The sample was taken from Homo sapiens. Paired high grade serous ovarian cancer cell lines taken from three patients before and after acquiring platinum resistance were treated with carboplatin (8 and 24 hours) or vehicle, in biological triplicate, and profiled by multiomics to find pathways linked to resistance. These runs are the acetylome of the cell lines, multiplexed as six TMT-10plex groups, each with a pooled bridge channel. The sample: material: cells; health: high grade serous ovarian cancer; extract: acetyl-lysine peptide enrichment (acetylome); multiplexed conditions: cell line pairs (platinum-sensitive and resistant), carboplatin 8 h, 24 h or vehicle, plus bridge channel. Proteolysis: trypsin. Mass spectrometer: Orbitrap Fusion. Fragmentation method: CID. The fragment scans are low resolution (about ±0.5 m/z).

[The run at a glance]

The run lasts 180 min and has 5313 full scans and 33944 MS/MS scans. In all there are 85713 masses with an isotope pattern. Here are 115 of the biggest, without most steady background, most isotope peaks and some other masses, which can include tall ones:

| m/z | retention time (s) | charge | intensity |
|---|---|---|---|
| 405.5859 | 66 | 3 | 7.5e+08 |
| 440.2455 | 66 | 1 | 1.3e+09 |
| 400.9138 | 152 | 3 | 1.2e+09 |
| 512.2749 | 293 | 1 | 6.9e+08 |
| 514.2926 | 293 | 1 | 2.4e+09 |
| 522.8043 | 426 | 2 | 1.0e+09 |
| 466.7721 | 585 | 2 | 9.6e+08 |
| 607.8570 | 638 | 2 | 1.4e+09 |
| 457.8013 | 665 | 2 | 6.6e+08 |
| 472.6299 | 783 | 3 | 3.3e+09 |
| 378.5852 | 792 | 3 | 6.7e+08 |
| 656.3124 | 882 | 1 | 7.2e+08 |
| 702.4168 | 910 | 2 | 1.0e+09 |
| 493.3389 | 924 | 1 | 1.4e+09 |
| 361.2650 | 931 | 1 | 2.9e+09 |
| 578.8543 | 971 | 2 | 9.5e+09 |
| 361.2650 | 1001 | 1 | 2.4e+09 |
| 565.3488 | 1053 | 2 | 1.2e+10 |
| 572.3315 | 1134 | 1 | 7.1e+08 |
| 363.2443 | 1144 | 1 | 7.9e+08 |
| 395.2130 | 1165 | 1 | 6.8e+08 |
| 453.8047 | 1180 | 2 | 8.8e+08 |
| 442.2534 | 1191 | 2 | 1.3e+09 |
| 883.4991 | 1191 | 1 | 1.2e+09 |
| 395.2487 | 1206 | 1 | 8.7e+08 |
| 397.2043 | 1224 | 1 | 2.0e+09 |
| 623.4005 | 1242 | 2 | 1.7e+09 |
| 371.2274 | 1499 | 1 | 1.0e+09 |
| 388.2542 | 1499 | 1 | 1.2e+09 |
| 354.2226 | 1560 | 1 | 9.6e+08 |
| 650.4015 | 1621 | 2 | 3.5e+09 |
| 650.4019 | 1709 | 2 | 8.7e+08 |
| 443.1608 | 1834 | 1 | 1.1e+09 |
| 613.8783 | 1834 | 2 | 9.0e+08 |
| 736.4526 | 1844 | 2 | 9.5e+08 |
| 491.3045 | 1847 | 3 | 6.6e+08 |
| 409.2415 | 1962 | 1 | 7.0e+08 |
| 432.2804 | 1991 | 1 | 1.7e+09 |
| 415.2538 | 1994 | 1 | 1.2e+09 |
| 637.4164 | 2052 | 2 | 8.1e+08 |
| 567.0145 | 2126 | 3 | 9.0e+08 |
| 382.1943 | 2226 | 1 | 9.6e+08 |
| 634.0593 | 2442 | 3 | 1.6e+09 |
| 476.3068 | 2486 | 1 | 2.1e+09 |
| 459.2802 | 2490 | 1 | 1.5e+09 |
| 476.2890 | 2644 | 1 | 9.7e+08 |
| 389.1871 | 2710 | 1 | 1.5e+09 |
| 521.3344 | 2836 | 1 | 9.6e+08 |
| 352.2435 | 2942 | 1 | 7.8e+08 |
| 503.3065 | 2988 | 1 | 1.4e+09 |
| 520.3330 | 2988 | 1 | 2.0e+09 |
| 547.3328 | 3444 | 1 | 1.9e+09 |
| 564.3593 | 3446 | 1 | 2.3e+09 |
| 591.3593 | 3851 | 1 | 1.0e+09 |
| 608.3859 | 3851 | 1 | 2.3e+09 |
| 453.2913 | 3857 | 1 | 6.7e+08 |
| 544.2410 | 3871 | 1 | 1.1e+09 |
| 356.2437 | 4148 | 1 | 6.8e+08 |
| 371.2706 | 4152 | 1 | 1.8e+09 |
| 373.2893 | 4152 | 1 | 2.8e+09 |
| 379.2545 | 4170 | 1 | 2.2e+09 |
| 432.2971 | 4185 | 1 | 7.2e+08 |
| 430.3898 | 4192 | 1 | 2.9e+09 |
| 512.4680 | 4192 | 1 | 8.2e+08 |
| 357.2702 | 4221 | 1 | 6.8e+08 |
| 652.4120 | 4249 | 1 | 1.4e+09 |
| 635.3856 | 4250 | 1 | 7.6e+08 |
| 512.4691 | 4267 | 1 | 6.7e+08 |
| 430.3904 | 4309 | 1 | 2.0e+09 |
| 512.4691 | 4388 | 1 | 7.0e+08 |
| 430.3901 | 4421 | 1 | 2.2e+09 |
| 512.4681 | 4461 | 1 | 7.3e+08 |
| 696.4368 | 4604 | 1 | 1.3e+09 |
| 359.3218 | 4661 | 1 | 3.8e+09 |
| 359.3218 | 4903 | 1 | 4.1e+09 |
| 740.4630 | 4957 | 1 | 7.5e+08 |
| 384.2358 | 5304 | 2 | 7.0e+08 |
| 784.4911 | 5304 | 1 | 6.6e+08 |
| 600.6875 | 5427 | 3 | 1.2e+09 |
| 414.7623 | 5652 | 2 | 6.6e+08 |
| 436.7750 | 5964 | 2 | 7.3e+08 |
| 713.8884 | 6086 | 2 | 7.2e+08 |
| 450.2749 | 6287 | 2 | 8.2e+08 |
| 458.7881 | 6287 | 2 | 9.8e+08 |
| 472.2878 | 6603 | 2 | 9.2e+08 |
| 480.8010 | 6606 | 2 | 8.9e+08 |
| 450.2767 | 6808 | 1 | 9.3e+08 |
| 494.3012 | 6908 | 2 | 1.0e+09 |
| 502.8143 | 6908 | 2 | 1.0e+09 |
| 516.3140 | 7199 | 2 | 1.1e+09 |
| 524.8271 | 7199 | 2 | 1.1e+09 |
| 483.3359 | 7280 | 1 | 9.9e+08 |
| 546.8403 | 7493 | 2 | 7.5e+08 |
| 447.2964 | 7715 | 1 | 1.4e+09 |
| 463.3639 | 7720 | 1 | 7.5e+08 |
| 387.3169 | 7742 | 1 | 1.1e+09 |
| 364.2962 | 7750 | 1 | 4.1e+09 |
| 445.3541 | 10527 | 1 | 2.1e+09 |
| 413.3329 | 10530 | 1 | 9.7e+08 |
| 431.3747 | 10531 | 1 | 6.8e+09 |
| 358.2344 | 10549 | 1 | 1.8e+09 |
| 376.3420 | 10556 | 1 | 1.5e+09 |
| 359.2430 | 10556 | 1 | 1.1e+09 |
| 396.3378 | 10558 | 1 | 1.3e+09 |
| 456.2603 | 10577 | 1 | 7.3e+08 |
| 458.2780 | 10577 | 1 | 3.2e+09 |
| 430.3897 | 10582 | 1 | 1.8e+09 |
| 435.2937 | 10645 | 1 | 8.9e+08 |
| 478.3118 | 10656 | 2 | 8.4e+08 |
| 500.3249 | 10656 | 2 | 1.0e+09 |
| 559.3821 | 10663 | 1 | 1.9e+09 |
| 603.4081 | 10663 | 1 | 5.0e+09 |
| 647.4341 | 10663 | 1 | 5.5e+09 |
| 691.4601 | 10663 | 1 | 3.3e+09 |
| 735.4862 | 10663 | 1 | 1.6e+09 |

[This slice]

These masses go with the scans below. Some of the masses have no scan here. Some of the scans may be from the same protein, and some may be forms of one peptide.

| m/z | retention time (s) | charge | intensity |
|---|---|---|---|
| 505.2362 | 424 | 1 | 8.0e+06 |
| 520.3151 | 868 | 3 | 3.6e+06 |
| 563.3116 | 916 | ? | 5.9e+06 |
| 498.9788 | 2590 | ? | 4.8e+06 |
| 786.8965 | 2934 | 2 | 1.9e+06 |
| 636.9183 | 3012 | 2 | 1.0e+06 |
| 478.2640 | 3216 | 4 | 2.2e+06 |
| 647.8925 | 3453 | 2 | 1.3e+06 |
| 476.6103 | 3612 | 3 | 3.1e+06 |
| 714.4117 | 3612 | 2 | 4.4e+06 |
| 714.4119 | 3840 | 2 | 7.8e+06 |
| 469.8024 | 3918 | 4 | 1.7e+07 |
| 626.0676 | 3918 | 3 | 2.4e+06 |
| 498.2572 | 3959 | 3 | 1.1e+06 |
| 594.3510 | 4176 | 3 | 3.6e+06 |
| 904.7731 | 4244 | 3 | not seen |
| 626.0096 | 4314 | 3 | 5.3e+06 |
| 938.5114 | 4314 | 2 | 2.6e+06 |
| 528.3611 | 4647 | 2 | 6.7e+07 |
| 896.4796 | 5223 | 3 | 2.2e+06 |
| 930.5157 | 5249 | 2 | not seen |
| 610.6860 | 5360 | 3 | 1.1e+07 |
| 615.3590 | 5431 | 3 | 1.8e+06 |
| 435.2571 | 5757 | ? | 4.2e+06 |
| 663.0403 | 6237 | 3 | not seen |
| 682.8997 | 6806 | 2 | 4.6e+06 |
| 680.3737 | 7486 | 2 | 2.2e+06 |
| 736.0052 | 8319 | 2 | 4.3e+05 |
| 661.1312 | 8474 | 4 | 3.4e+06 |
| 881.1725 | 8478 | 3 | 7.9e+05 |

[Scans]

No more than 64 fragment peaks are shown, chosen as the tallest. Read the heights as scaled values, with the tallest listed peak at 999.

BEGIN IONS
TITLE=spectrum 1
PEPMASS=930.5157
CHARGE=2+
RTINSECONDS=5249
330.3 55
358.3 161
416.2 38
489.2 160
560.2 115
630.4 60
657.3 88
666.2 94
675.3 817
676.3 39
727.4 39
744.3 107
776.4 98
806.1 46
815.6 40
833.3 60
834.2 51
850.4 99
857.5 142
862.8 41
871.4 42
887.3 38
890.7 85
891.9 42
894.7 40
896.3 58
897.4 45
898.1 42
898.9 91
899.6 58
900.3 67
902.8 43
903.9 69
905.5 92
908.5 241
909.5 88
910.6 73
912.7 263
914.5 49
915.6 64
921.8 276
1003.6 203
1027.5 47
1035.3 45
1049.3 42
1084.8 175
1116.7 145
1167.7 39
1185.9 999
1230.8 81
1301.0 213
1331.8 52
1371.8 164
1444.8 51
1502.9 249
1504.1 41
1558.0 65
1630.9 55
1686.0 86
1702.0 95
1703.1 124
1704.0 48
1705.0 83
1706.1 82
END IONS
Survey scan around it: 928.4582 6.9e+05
Assignment: (+229.16)-QMADTGK(+42.01)LNTLLQR (near certain)
Source protein: Heterogeneous nuclear ribonucleoprotein U (HNRNPU, Q00839)
Assignments: 330.3 a_1; 358.3 b_1; 416.2 y_3; 489.2 b_2; 560.2 b_3; 630.4 y_5; 657.3 b_4-H2O; 675.3 b_4; 676.3 b_4 isotope; 727.4 y_6-NH3; 744.3 y_6; 776.4 b_5; 815.6 b_6-H2O; 833.3 b_6; 857.5 y_7; 921.8 parent-H2O 2+; 1003.6 b_7; 1027.5 y_8; 1084.8 y_9; 1116.7 b_8; 1167.7 y_10-H2O; 1185.9 y_10; 1230.8 b_9; 1301.0 y_11; 1331.8 b_10; 1371.8 y_12; 1444.8 b_11; 1502.9 y_13; 1504.1 y_13 isotope; 1558.0 b_12; 1686.0 b_13

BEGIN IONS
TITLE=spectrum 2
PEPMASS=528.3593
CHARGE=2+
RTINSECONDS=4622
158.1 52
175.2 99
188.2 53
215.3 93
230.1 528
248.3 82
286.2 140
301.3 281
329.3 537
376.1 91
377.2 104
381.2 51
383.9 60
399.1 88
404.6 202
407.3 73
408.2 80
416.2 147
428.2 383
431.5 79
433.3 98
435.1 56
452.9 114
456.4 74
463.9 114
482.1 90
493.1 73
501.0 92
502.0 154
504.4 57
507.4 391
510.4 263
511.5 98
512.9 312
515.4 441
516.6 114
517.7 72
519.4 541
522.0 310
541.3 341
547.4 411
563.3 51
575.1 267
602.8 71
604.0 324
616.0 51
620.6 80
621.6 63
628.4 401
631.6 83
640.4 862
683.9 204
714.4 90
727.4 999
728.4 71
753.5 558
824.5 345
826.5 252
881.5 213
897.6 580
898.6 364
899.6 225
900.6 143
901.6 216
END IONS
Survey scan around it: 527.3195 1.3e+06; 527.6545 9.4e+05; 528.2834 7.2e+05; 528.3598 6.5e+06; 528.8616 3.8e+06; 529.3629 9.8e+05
Assignment: (+229.16)-VVLVLAGR (near certain)
Source protein: Large ribosomal subunit protein eL27 (RPL27, P61353)
Assignments: 158.1 y_1-NH3; 175.2 y_1; 286.2 y_3-NH3; 301.3 a_1; 329.3 b_1; 416.2 y_4; 428.2 b_2; 515.4 y_5; 519.4 parent-H2O 2+; 541.3 b_3; 628.4 y_6; 640.4 b_4; 727.4 y_7; 728.4 y_7 isotope; 753.5 b_5; 824.5 b_6; 881.5 b_7

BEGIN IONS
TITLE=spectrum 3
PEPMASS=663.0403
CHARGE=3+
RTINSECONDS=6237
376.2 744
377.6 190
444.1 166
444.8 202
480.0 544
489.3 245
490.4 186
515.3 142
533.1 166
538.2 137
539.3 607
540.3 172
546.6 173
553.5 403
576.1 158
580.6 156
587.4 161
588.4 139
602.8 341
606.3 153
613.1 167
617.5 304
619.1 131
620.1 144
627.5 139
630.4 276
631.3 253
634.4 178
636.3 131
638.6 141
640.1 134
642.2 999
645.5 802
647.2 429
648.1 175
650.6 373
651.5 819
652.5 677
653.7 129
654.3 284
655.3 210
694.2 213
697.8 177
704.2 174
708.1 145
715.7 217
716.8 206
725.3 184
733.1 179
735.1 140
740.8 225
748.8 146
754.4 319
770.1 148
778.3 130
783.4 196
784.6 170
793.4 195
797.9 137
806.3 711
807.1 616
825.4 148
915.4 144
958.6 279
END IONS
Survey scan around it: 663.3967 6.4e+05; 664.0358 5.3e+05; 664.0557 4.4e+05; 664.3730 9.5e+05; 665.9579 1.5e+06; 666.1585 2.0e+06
Assignment: (+229.16)-LTAMK(+42.01)AAFQSQYK(+229.16) (very likely)
Source protein: ATP-dependent RNA helicase DDX42 (DDX42, Q86XP3)
Assignments: 376.2 y_1; 480.0 b_7 2+; 515.3 b_3 or y_6 2+; 539.3 y_2; 540.3 y_2 isotope; 553.5 b_8 2+; 617.5 b_9 2+; 754.4 y_4; 806.3 b_12 2+; 958.6 b_7

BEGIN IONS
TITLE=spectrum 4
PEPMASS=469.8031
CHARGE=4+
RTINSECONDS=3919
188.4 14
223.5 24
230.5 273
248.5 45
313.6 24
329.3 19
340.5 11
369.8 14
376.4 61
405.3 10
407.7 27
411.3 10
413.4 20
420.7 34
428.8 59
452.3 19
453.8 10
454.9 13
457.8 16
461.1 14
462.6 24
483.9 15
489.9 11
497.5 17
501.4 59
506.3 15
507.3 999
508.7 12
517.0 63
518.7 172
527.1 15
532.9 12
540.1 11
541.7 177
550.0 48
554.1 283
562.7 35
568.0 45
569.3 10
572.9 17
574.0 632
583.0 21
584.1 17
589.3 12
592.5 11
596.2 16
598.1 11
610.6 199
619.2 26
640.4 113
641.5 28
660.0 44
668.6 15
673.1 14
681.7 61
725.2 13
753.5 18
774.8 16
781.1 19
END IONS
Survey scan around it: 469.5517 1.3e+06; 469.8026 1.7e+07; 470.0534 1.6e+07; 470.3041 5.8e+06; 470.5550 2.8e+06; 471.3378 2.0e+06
Assignment: (+229.16)-VVLVLAGRYSGRK(+229.16) (near certain)
Source protein: Large ribosomal subunit protein eL27 (RPL27, P61353)
Assignments: 376.4 y_1; 420.7 y_5 2+; 517.0 y_12 3+; 541.7 b_3; 562.7 y_8 2+; 619.2 y_9 2+; 640.4 b_4; 641.5 b_4 isotope

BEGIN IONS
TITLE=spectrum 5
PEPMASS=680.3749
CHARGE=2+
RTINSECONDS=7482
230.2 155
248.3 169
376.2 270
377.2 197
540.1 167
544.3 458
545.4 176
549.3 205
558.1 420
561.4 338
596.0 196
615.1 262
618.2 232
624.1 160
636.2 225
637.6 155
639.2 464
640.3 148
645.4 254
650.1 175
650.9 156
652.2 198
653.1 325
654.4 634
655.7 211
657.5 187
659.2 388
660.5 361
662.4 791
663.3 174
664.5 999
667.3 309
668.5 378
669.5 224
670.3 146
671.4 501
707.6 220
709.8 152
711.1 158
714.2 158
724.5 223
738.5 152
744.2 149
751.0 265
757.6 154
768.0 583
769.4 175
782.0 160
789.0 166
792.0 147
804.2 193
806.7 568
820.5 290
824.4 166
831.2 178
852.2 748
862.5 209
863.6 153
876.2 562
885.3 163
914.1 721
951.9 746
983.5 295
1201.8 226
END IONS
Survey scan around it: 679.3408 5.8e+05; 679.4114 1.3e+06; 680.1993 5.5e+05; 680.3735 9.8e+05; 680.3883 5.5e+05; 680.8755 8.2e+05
Assignment: (+229.16)-FYIAQWFR (very likely)
Source protein: Nipped-B-like protein (NIPBL, Q6KC79)
Assignments: 540.1 b_2; 636.2 y_4; 653.1 b_3; 671.4 parent-H2O 2+; 724.5 b_4; 820.5 y_6; 852.2 b_5; 983.5 y_7

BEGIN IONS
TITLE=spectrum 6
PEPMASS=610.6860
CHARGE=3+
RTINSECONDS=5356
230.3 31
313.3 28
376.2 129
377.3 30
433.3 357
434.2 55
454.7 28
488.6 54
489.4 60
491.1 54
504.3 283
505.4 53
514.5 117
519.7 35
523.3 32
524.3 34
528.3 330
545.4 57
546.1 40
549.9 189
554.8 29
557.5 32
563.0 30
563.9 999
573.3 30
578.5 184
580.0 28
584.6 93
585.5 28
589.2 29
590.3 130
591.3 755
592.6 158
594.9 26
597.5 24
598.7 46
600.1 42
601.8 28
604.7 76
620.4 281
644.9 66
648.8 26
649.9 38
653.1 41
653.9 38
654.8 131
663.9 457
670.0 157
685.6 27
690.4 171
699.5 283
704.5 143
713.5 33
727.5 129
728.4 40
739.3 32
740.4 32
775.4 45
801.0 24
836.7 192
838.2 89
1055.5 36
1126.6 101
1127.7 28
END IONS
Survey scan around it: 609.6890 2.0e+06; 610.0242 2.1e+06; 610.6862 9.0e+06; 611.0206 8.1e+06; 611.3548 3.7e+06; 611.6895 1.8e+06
Assignment: (+229.16)-RGFGFGGFAISAGK(+229.16) (near certain)
Source protein: ATP-dependent RNA helicase DDX42 (DDX42, Q86XP3)
Assignments: 376.2 y_1; 377.3 y_1 isotope; 433.3 y_2; 434.2 y_2 isotope; 454.7 b_7 2+; 504.3 y_3; 505.4 y_3 isotope; 528.3 b_8 2+; 563.9 b_9 2+; 590.3 b_3; 591.3 y_4; 592.6 y_10 2+; 620.4 b_10 2+; 654.8 b_11-H2O 2+; 663.9 b_11 2+; 690.4 b_12-H2O 2+; 699.5 b_12 2+; 704.5 y_5; 775.4 y_6; 1055.5 b_8; 1126.6 b_9; 1127.7 b_9 isotope

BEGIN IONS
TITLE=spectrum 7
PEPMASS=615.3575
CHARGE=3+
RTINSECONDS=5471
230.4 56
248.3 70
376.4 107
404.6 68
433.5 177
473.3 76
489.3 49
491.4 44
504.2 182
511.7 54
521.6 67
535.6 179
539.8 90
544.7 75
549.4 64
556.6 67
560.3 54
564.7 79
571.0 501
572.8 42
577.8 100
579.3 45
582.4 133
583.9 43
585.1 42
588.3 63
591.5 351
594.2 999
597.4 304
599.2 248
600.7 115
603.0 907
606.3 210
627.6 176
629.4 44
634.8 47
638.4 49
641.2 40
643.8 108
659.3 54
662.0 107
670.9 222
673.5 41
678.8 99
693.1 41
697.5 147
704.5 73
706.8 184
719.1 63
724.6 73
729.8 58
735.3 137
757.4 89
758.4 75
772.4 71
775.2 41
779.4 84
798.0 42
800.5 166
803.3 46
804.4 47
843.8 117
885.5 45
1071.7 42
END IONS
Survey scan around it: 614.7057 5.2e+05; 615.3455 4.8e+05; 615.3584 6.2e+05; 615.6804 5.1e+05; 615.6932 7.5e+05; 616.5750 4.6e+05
Assignment: not identified

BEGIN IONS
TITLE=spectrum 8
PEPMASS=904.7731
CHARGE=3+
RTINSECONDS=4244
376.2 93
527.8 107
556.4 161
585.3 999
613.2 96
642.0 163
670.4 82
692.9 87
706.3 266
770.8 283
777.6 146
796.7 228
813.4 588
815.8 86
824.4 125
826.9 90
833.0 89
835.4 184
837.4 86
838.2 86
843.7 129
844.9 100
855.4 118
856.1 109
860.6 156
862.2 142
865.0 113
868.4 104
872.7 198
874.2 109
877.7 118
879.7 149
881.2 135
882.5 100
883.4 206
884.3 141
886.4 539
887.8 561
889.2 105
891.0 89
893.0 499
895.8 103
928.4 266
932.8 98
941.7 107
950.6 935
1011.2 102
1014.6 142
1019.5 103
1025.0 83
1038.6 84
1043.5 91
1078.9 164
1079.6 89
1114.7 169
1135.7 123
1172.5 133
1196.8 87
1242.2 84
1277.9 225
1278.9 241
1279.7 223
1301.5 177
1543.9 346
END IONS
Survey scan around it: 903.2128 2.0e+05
Assignment: (+229.16)-NVK(+42.01)GIRDDIEEEDDQEAYFR (near certain)
Source protein: ATP-dependent RNA helicase DDX42 (DDX42, Q86XP3)
Assignments: 527.8 b_7 2+; 556.4 y_4; 585.3 a_3 or b_8 2+; 613.2 b_3; 642.0 b_9 2+; 670.4 b_4; 706.3 b_10 2+; 770.8 b_11 2+; 813.4 y_6; 835.4 b_12 2+; 887.8 y_14 2+; 893.0 b_13 2+; 928.4 y_7; 941.7 b_14-H2O 2+; 950.6 b_14 2+; 1014.6 b_15 2+; 1043.5 y_8; 1078.9 b_16 2+; 1114.7 b_17 2+; 1135.7 y_18 2+; 1172.5 y_9; 1301.5 y_10

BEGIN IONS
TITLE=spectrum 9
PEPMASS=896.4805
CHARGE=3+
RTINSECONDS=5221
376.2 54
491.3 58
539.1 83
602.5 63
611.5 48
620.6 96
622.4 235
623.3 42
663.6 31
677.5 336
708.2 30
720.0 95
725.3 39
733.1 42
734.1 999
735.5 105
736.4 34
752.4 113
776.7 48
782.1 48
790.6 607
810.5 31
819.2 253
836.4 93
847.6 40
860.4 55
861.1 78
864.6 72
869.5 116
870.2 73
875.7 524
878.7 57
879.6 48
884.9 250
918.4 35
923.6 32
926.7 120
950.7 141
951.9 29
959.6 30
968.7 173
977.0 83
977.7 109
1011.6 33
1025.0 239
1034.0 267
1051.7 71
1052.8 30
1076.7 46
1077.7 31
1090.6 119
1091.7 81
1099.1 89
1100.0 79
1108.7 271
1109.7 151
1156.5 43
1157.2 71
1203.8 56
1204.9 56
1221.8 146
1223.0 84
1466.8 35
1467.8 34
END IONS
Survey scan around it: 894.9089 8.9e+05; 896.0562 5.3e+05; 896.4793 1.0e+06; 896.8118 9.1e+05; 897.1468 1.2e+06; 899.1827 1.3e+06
Assignment: (+229.16)-HAAENPGK(+42.01)YNILGTNTIMDK(+229.16) (near certain)
Source protein: Heterogeneous nuclear ribonucleoprotein U (HNRNPU, Q00839)
Assignments: 539.1 b_8 2+; 620.6 b_9 2+; 622.4 y_3; 623.3 y_3 isotope; 677.5 b_10 2+; 734.1 b_11 2+; 735.5 y_4; 736.4 y_4 isotope; 752.4 b_5; 790.6 b_12 2+; 819.2 b_13 2+; 836.4 y_5; 869.5 b_14 2+; 926.7 b_15 2+; 950.7 y_6; 959.6 y_15-H2O 2+; 968.7 y_15 2+; 977.0 b_16 2+; 1034.0 b_17 2+; 1051.7 y_7; 1052.8 y_7 isotope; 1076.7 b_8; 1077.7 b_8 isotope; 1099.1 b_18 2+; 1108.7 y_8; 1109.7 y_8 isotope; 1156.5 b_19 2+; 1203.8 y_9-H2O; 1221.8 y_9; 1466.8 b_11; 1467.8 b_11 isotope

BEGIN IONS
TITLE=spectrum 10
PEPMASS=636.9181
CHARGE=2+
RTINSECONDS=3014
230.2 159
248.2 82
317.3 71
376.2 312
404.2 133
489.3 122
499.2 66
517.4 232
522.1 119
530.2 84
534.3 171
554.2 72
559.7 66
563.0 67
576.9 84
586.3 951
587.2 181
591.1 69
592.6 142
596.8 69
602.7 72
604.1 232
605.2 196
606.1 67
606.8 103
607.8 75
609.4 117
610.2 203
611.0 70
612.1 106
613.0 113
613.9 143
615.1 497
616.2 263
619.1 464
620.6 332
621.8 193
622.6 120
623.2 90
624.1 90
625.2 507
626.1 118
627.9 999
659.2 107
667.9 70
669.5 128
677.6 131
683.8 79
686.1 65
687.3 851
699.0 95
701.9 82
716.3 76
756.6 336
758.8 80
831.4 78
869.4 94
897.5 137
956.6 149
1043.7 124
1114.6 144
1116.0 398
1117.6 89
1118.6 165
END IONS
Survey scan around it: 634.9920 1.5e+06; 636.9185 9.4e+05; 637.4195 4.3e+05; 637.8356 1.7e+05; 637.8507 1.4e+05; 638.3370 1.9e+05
Assignment: (+229.16)-SSLK(+42.01)PIK(+229.16) (near certain)
Source protein: Nipped-B-like protein (NIPBL, Q6KC79)
Assignments: 317.3 b_1; 376.2 y_1 or a_2; 404.2 b_2; 489.3 y_2; 499.2 b_3-H2O; 517.4 b_3; 586.3 y_3; 587.2 y_3 isotope; 627.9 parent-H2O 2+; 687.3 b_4; 756.6 y_4; 869.4 y_5 or a_6; 897.5 b_6; 956.6 y_6

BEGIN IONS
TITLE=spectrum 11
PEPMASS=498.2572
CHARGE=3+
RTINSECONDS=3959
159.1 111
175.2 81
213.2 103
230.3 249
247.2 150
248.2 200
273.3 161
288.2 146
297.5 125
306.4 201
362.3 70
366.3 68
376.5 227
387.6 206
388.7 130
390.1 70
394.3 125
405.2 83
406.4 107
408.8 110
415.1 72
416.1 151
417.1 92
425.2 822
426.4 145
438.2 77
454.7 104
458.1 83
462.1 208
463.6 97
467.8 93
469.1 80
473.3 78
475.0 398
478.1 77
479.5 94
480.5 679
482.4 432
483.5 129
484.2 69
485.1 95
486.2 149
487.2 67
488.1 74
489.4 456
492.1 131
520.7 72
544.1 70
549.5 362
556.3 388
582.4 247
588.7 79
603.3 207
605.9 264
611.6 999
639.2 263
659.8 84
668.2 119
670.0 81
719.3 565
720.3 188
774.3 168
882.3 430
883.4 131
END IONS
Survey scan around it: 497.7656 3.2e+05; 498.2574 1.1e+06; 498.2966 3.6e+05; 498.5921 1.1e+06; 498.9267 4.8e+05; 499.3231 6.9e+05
Assignment: (+229.16)-YYYYWHLR (near certain)
Source protein: FERM domain-containing protein 6 (FRMD6, Q96NE9)
Assignments: 159.1 imm W; 175.2 y_1; 213.2 y_3 2+; 288.2 y_2; 306.4 y_4 2+; 387.6 y_5 2+; 425.2 y_3; 556.3 b_2; 603.3 b_6 2+; 659.8 b_7 2+; 719.3 b_3; 720.3 b_3 isotope; 774.3 y_5; 882.3 b_4; 883.4 b_4 isotope

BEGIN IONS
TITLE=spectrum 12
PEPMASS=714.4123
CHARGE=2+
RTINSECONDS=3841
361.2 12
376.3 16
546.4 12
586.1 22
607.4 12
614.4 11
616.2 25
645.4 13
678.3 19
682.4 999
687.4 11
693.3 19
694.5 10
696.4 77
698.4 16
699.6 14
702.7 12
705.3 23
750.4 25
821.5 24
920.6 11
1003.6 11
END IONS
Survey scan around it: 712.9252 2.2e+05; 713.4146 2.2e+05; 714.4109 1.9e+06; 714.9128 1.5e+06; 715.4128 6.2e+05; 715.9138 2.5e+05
Assignment: (+229.16)-MM(+15.99)VAGFK(+42.01)K(+229.16) (likely) / (+229.16)-M(+15.99)MVAGFK(+42.01)K(+229.16) (long shot)
Localization is not certain.
Source protein: Heterogeneous nuclear ribonucleoprotein U (HNRNPU, Q00839)
Assignments (first sequence): 705.3 parent-H2O 2+; 750.4 y_4; 821.5 y_5

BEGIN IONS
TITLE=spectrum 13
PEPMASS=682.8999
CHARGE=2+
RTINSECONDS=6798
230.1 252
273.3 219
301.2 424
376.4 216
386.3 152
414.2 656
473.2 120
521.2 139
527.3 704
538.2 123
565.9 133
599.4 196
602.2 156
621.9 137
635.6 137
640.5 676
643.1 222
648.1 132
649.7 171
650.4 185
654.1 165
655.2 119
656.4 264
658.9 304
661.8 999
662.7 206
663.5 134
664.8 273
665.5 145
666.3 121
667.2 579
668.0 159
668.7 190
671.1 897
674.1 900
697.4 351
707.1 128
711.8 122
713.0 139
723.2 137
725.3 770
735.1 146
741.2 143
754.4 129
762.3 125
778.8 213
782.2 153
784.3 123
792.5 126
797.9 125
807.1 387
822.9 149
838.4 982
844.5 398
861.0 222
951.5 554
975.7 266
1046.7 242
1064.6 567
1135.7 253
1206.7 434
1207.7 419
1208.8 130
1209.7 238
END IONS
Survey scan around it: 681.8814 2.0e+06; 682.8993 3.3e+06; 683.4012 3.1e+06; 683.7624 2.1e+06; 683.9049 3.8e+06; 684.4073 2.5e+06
Assignment: (+229.16)-ALILGFMAGSR (near certain)
Source protein: Negative elongation factor A (NELFA, Q9H3P2)
Assignments: 273.3 a_1; 301.2 b_1; 386.3 a_2; 414.2 b_2; 521.2 y_5; 527.3 b_3; 640.5 b_4; 674.1 parent-H2O 2+; 697.4 b_5; 725.3 y_7; 838.4 y_8; 844.5 b_6; 951.5 y_9; 975.7 b_7; 1046.7 b_8; 1064.6 y_10

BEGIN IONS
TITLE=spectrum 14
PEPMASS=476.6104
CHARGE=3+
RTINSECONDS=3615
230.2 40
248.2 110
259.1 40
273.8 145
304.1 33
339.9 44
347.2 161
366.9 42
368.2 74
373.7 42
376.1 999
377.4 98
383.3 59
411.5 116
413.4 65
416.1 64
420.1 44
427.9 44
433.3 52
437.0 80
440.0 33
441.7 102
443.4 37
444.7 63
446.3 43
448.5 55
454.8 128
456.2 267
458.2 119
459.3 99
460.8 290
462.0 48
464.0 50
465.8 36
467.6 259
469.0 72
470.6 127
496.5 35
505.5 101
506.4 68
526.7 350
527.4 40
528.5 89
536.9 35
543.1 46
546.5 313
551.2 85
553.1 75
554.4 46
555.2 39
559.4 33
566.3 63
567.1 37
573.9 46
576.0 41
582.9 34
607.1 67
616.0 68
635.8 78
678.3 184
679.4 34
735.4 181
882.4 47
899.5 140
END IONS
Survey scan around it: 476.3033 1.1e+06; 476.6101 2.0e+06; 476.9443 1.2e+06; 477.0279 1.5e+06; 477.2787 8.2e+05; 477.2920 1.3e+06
Assignment: (+229.16)-MM(+15.99)VAGFK(+42.01)K(+229.16) (likely) / (+229.16)-M(+15.99)MVAGFK(+42.01)K(+229.16) (long shot)
Localization is not certain.
Source protein: Heterogeneous nuclear ribonucleoprotein U (HNRNPU, Q00839)
Assignments (first sequence): 273.8 y_2 2+; 347.2 y_3 2+; 376.1 y_4 2+ or y_1; 411.5 y_5 2+; 441.7 b_6 2+; 460.8 y_6 2+; 470.6 parent-H2O 3+; 526.7 b_7 2+; 528.5 y_2-H2O; 546.5 y_2; 678.3 b_4; 679.4 b_4 isotope; 735.4 b_5; 882.4 b_6

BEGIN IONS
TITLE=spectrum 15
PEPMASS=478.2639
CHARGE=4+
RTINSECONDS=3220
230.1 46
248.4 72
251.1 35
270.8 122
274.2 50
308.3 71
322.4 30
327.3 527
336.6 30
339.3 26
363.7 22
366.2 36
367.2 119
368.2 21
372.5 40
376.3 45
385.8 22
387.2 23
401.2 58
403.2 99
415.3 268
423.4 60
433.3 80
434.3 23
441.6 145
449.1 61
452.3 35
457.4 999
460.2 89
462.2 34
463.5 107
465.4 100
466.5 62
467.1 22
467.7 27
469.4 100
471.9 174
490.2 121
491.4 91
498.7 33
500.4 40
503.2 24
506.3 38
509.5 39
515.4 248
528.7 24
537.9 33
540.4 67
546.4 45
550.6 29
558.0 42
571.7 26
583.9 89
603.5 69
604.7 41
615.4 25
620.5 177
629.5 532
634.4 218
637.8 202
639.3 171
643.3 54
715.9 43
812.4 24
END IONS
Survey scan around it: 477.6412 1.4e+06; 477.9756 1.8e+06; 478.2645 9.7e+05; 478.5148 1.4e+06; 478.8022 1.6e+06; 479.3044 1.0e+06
Assignment: (+229.16)-HLYTK(+42.01)DIDIHEVR (near certain)
Source protein: Heterogeneous nuclear ribonucleoprotein U (HNRNPU, Q00839)
Assignments: 270.8 y_4 2+; 274.2 y_2; 327.3 y_5 2+; 339.3 a_1; 367.2 b_1; 368.2 b_1 isotope; 403.2 y_3; 441.6 y_7 2+; 457.4 b_9 3+ or b_5 2+; 515.4 b_6 2+ or y_12 3+; 583.9 y_9 2+; 615.4 a_3; 620.5 b_8-H2O 2+; 629.5 b_8 2+; 634.4 y_10 2+; 643.3 b_3; 715.9 y_11 2+

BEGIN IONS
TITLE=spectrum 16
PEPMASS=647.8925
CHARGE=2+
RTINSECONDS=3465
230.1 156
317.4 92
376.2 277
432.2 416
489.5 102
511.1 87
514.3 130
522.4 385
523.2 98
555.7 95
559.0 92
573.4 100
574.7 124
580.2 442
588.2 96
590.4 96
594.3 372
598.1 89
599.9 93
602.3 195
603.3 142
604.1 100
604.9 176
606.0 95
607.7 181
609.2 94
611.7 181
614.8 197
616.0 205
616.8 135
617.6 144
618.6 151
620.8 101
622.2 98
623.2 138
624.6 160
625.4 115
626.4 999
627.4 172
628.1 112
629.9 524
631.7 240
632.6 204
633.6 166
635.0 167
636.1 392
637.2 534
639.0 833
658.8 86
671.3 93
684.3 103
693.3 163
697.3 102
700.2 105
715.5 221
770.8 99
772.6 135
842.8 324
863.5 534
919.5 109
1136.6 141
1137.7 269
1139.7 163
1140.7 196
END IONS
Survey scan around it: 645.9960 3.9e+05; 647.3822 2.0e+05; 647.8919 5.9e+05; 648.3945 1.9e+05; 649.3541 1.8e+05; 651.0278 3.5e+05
Assignment: (+229.16)-SDK(+42.01)LGFK(+229.16) (near certain)
Source protein: Nipped-B-like protein (NIPBL, Q6KC79)
Assignments: 317.4 b_1; 376.2 y_1; 432.2 b_2; 580.2 y_3; 602.3 b_3; 639.0 parent-H2O 2+; 693.3 y_4; 697.3 b_4-H2O; 715.5 b_4; 772.6 b_5; 863.5 y_5; 919.5 b_6

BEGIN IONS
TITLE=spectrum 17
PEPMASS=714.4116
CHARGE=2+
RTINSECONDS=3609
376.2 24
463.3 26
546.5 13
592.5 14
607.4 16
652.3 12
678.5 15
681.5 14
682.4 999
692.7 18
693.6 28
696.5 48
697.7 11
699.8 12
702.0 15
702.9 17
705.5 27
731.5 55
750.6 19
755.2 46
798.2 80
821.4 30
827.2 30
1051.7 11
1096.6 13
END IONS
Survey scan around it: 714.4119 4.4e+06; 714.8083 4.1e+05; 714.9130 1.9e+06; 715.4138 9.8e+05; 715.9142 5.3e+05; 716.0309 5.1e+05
Assignment: (+229.16)-M(+15.99)MVAGFK(+42.01)K(+229.16) (very likely)
Source protein: Heterogeneous nuclear ribonucleoprotein U (HNRNPU, Q00839)
Assignments: 546.5 y_2; 607.4 b_3; 678.5 b_4; 693.6 y_3; 705.5 parent-H2O 2+

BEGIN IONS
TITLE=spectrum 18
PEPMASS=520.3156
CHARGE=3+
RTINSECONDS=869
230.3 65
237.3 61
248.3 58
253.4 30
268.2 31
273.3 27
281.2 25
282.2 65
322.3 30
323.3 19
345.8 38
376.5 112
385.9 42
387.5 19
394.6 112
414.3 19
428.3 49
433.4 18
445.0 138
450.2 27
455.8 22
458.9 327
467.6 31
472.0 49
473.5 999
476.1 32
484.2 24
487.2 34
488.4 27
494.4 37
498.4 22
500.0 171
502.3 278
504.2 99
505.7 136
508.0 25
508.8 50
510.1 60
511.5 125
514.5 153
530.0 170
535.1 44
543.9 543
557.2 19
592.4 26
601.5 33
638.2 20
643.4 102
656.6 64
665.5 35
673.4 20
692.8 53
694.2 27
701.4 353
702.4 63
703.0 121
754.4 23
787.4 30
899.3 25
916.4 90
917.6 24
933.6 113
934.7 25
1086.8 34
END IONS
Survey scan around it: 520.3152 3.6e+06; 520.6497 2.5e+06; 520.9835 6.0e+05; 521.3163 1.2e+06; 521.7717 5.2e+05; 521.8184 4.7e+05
Assignment: (+229.16)-RSTVNEK(+42.01)PK(+229.16) (near certain)
Source protein: Nipped-B-like protein (NIPBL, Q6KC79)
Assignments: 376.5 y_1; 394.6 b_5 2+; 458.9 b_6 2+; 473.5 y_2; 514.5 parent-H2O 3+; 543.9 y_7 2+ or b_7 2+; 643.4 y_3; 673.4 b_4; 916.4 b_6

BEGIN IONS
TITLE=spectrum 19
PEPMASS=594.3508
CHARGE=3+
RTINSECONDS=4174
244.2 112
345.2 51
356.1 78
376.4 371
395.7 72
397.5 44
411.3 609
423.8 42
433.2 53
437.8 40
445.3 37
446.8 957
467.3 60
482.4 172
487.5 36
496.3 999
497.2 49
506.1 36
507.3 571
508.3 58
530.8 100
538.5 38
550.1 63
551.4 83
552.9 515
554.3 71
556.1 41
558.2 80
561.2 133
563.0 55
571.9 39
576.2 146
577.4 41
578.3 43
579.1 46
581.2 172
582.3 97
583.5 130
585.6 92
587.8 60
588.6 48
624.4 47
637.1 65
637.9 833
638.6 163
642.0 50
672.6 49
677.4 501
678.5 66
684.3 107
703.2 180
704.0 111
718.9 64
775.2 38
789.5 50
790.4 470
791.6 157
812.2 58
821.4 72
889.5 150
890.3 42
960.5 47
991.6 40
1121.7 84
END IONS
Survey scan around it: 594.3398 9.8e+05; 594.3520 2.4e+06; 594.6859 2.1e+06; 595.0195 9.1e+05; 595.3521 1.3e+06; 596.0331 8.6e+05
Assignment: (+229.16)-DLPEHAVLK(+42.01)MK(+229.16) (near certain)
Source protein: Heterogeneous nuclear ribonucleoprotein U (HNRNPU, Q00839)
Assignments: 345.2 b_1; 376.4 y_1; 395.7 y_4 2+; 411.3 b_5 2+; 445.3 y_5 2+; 446.8 b_6 2+; 496.3 b_7 2+; 507.3 y_2; 508.3 y_2 isotope; 552.9 b_8 2+; 637.9 b_9 2+; 677.4 y_3; 678.5 y_3 isotope; 684.3 b_4; 703.2 b_10 2+; 718.9 y_10 2+; 790.4 y_4; 821.4 b_5; 889.5 y_5; 890.3 y_5 isotope; 991.6 b_7

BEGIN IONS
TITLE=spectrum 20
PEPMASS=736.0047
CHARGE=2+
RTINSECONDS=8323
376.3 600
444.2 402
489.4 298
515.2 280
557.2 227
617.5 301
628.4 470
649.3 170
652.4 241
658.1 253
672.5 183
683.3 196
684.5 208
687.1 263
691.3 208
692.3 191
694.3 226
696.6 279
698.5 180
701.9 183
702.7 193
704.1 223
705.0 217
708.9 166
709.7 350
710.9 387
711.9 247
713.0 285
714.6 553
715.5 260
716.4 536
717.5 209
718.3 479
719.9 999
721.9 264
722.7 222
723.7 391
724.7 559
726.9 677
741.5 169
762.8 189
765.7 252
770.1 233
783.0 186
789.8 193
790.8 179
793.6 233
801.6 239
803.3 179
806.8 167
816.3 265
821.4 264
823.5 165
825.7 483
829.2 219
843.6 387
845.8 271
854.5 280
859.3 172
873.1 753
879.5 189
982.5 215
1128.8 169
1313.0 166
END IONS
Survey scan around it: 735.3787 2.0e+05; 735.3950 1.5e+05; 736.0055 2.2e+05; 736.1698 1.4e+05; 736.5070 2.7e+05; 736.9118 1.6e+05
Assignment: (+229.16)-LTAILLQIK(+229.16) (near certain)
Source protein: Protein lin-9 homolog (LIN9, Q5TKA1)
Assignments: 376.3 y_1; 444.2 b_2; 489.4 y_2; 515.2 b_3; 617.5 y_3; 628.4 b_4; 726.9 parent-H2O 2+; 741.5 b_5; 843.6 y_5; 854.5 b_6; 1128.8 y_8

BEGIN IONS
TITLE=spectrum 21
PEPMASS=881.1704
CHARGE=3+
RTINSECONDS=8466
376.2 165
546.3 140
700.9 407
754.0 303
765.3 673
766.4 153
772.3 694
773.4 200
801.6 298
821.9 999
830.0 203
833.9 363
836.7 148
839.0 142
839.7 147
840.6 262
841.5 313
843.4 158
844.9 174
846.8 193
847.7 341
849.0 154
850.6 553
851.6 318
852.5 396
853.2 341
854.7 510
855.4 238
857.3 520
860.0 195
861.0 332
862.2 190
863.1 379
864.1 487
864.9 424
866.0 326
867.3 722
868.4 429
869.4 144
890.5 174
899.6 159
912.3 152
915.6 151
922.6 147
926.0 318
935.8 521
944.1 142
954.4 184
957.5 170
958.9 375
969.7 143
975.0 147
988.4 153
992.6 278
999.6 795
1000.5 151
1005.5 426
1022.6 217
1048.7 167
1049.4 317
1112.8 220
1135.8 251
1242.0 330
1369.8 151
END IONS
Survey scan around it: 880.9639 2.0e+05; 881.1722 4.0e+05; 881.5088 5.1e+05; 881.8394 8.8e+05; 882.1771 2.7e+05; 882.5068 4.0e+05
Assignment: (+229.16)-QWLDLHLHQEIPTSLLILSR (near certain)
Source protein: Mitochondrial proton/calcium exchanger protein (LETM1, O95202)
Assignments: 700.9 b_9 2+; 754.0 y_13 2+; 765.3 b_10 2+; 772.3 b_4; 773.4 b_4 isotope; 801.6 y_7; 821.9 b_11 2+; 912.3 b_13-H2O 2+; 935.8 y_16 2+; 999.6 y_9; 1000.5 y_9 isotope; 1022.6 b_6; 1049.4 y_18 2+; 1112.8 y_10; 1135.8 b_7; 1242.0 y_11; 1369.8 y_12

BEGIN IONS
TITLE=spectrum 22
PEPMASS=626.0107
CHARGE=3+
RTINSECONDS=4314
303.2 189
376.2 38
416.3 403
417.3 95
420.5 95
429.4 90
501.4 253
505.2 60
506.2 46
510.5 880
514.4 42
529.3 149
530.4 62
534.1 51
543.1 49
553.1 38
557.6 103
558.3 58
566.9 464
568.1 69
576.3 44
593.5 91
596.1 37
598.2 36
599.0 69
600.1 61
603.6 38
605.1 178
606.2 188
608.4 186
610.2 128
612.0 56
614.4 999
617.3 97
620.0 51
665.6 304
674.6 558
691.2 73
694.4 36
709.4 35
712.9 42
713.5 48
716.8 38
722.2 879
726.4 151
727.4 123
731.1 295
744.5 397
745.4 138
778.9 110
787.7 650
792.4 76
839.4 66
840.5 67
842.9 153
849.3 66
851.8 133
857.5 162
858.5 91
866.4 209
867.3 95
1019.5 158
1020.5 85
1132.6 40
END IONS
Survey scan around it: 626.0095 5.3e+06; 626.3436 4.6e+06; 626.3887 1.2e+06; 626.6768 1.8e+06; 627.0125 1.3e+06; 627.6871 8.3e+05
Against scan 1, this peptide measures about 15.99 Da heavier. Shared peaks include scan 1's y_3, y_6 and y_7. Moved by the same mass: that scan's b_2 to 505.2, b_3 to 576.3, b_4 to 691.2, b_5 to 792.4, b_6 to 849.3.
Assignment: (+229.16)-QM(+15.99)ADTGK(+42.01)LNTLLQR (near certain)
Source protein: Heterogeneous nuclear ribonucleoprotein U (HNRNPU, Q00839)
Assignments: 303.2 y_2; 416.3 y_3; 417.3 y_3 isotope; 429.4 y_7 2+; 505.2 b_2; 510.5 b_7 2+; 514.4 y_8 2+; 529.3 y_4; 530.4 y_4 isotope; 566.9 b_8 2+; 576.3 b_3; 593.5 y_10 2+; 674.6 b_10 2+; 691.2 b_4; 722.2 b_11-H2O 2+; 726.4 y_6-H2O; 731.1 b_11 2+; 744.5 y_6; 745.4 y_6 isotope; 778.9 b_12-NH3 2+ or b_12-H2O 2+; 787.7 b_12 2+; 792.4 b_5; 840.5 y_7-NH3; 842.9 b_13-NH3 2+ or b_13-H2O 2+; 849.3 b_6; 851.8 b_13 2+; 857.5 y_7; 858.5 y_7 isotope; 1019.5 b_7; 1020.5 b_7 isotope; 1132.6 b_8

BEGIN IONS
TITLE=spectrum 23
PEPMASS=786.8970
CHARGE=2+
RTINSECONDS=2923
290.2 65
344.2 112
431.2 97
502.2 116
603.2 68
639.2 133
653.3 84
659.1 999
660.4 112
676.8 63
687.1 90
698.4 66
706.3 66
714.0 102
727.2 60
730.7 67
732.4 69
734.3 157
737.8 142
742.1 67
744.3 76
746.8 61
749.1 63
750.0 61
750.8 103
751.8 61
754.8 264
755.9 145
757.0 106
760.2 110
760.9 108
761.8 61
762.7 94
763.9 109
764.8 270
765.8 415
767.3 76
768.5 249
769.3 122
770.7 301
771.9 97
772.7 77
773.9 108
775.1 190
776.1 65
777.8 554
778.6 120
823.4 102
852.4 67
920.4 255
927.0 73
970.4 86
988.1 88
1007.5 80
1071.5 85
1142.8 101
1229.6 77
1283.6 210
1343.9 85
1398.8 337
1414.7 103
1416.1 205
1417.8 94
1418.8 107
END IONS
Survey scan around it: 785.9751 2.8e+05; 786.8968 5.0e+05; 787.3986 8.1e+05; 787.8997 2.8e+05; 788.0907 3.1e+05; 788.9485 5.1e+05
Assignment: (+229.16)-NSATFK(+42.01)SFEDR (near certain)
Source protein: Tumor protein D54 (TPD52L2, O43399)
Assignments: 290.2 y_2; 344.2 b_1; 431.2 b_2; 502.2 b_3; 603.2 b_4; 653.3 y_5; 732.4 b_5-H2O; 777.8 parent-H2O 2+; 823.4 y_6; 920.4 b_6; 970.4 y_7; 1007.5 b_7; 1071.5 y_8; 1229.6 y_10; 1283.6 b_9; 1398.8 b_10

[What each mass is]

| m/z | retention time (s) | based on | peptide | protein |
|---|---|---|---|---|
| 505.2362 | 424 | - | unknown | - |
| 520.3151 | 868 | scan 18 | (+229.16)-RSTVNEK(+42.01)PK(+229.16) | NIPBL |
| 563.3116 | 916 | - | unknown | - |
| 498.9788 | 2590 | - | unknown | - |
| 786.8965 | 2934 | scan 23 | (+229.16)-NSATFK(+42.01)SFEDR | TPD52L2 |
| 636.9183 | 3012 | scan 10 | (+229.16)-SSLK(+42.01)PIK(+229.16) | NIPBL |
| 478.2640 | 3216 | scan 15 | (+229.16)-HLYTK(+42.01)DIDIHEVR | HNRNPU |
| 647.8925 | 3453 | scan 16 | (+229.16)-SDK(+42.01)LGFK(+229.16) | NIPBL |
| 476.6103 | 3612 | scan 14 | (+229.16)-MM(+15.99)VAGFK(+42.01)K(+229.16) (site uncertain) | HNRNPU |
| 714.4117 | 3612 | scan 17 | (+229.16)-M(+15.99)MVAGFK(+42.01)K(+229.16) | HNRNPU |
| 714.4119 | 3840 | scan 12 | (+229.16)-MM(+15.99)VAGFK(+42.01)K(+229.16) (site uncertain) | HNRNPU |
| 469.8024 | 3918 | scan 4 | (+229.16)-VVLVLAGRYSGRK(+229.16) | RPL27 |
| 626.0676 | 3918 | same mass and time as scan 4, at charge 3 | (+229.16)-VVLVLAGRYSGRK(+229.16) | RPL27 |
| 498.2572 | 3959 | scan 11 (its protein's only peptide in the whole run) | (+229.16)-YYYYWHLR | FRMD6 (rests on one peptide) |
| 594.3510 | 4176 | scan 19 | (+229.16)-DLPEHAVLK(+42.01)MK(+229.16) | HNRNPU |
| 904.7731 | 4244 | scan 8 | (+229.16)-NVK(+42.01)GIRDDIEEEDDQEAYFR | DDX42 |
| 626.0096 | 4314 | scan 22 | (+229.16)-QM(+15.99)ADTGK(+42.01)LNTLLQR | HNRNPU |
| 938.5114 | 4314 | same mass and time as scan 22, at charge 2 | (+229.16)-QM(+15.99)ADTGK(+42.01)LNTLLQR | HNRNPU |
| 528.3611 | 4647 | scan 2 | (+229.16)-VVLVLAGR | RPL27 |
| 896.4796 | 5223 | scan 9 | (+229.16)-HAAENPGK(+42.01)YNILGTNTIMDK(+229.16) | HNRNPU |
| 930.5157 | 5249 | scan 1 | (+229.16)-QMADTGK(+42.01)LNTLLQR | HNRNPU |
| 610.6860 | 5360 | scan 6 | (+229.16)-RGFGFGGFAISAGK(+229.16) | DDX42 |
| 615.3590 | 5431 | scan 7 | unknown | - |
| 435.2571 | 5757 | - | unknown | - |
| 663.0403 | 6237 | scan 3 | (+229.16)-LTAMK(+42.01)AAFQSQYK(+229.16) | DDX42 |
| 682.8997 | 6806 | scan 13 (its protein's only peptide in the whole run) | (+229.16)-ALILGFMAGSR | NELFA (rests on one peptide) |
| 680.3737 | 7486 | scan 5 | (+229.16)-FYIAQWFR | NIPBL |
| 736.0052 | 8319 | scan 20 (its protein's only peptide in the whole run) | (+229.16)-LTAILLQIK(+229.16) | LIN9 (rests on one peptide) |
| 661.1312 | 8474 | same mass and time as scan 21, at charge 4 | (+229.16)-QWLDLHLHQEIPTSLLILSR | LETM1 |
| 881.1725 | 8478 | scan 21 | (+229.16)-QWLDLHLHQEIPTSLLILSR | LETM1 |

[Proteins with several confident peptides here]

- Scans 1, 9, 12, 14, 15, 17, 19 and 22: 5 peptides of Heterogeneous nuclear ribonucleoprotein U (HNRNPU, Q00839). These scans cover residues 348-360, 517-558 and 627-637 of its 825 residues.
- Scans 2 and 4: 2 peptides of Large ribosomal subunit protein eL27 (RPL27, P61353). These scans cover residues 10-22 of its 136 residues.
- Scans 3, 6 and 8: 3 peptides of ATP-dependent RNA helicase DDX42 (DDX42, Q86XP3). These scans cover residues 12-25, 143-162 and 696-708 of its 938 residues.
- Scans 5, 10, 16 and 18: 4 peptides of Nipped-B-like protein (NIPBL, Q6KC79). These scans cover residues 905-911, 1026-1032, 1076-1084 and 1675-1682 of its 2804 residues.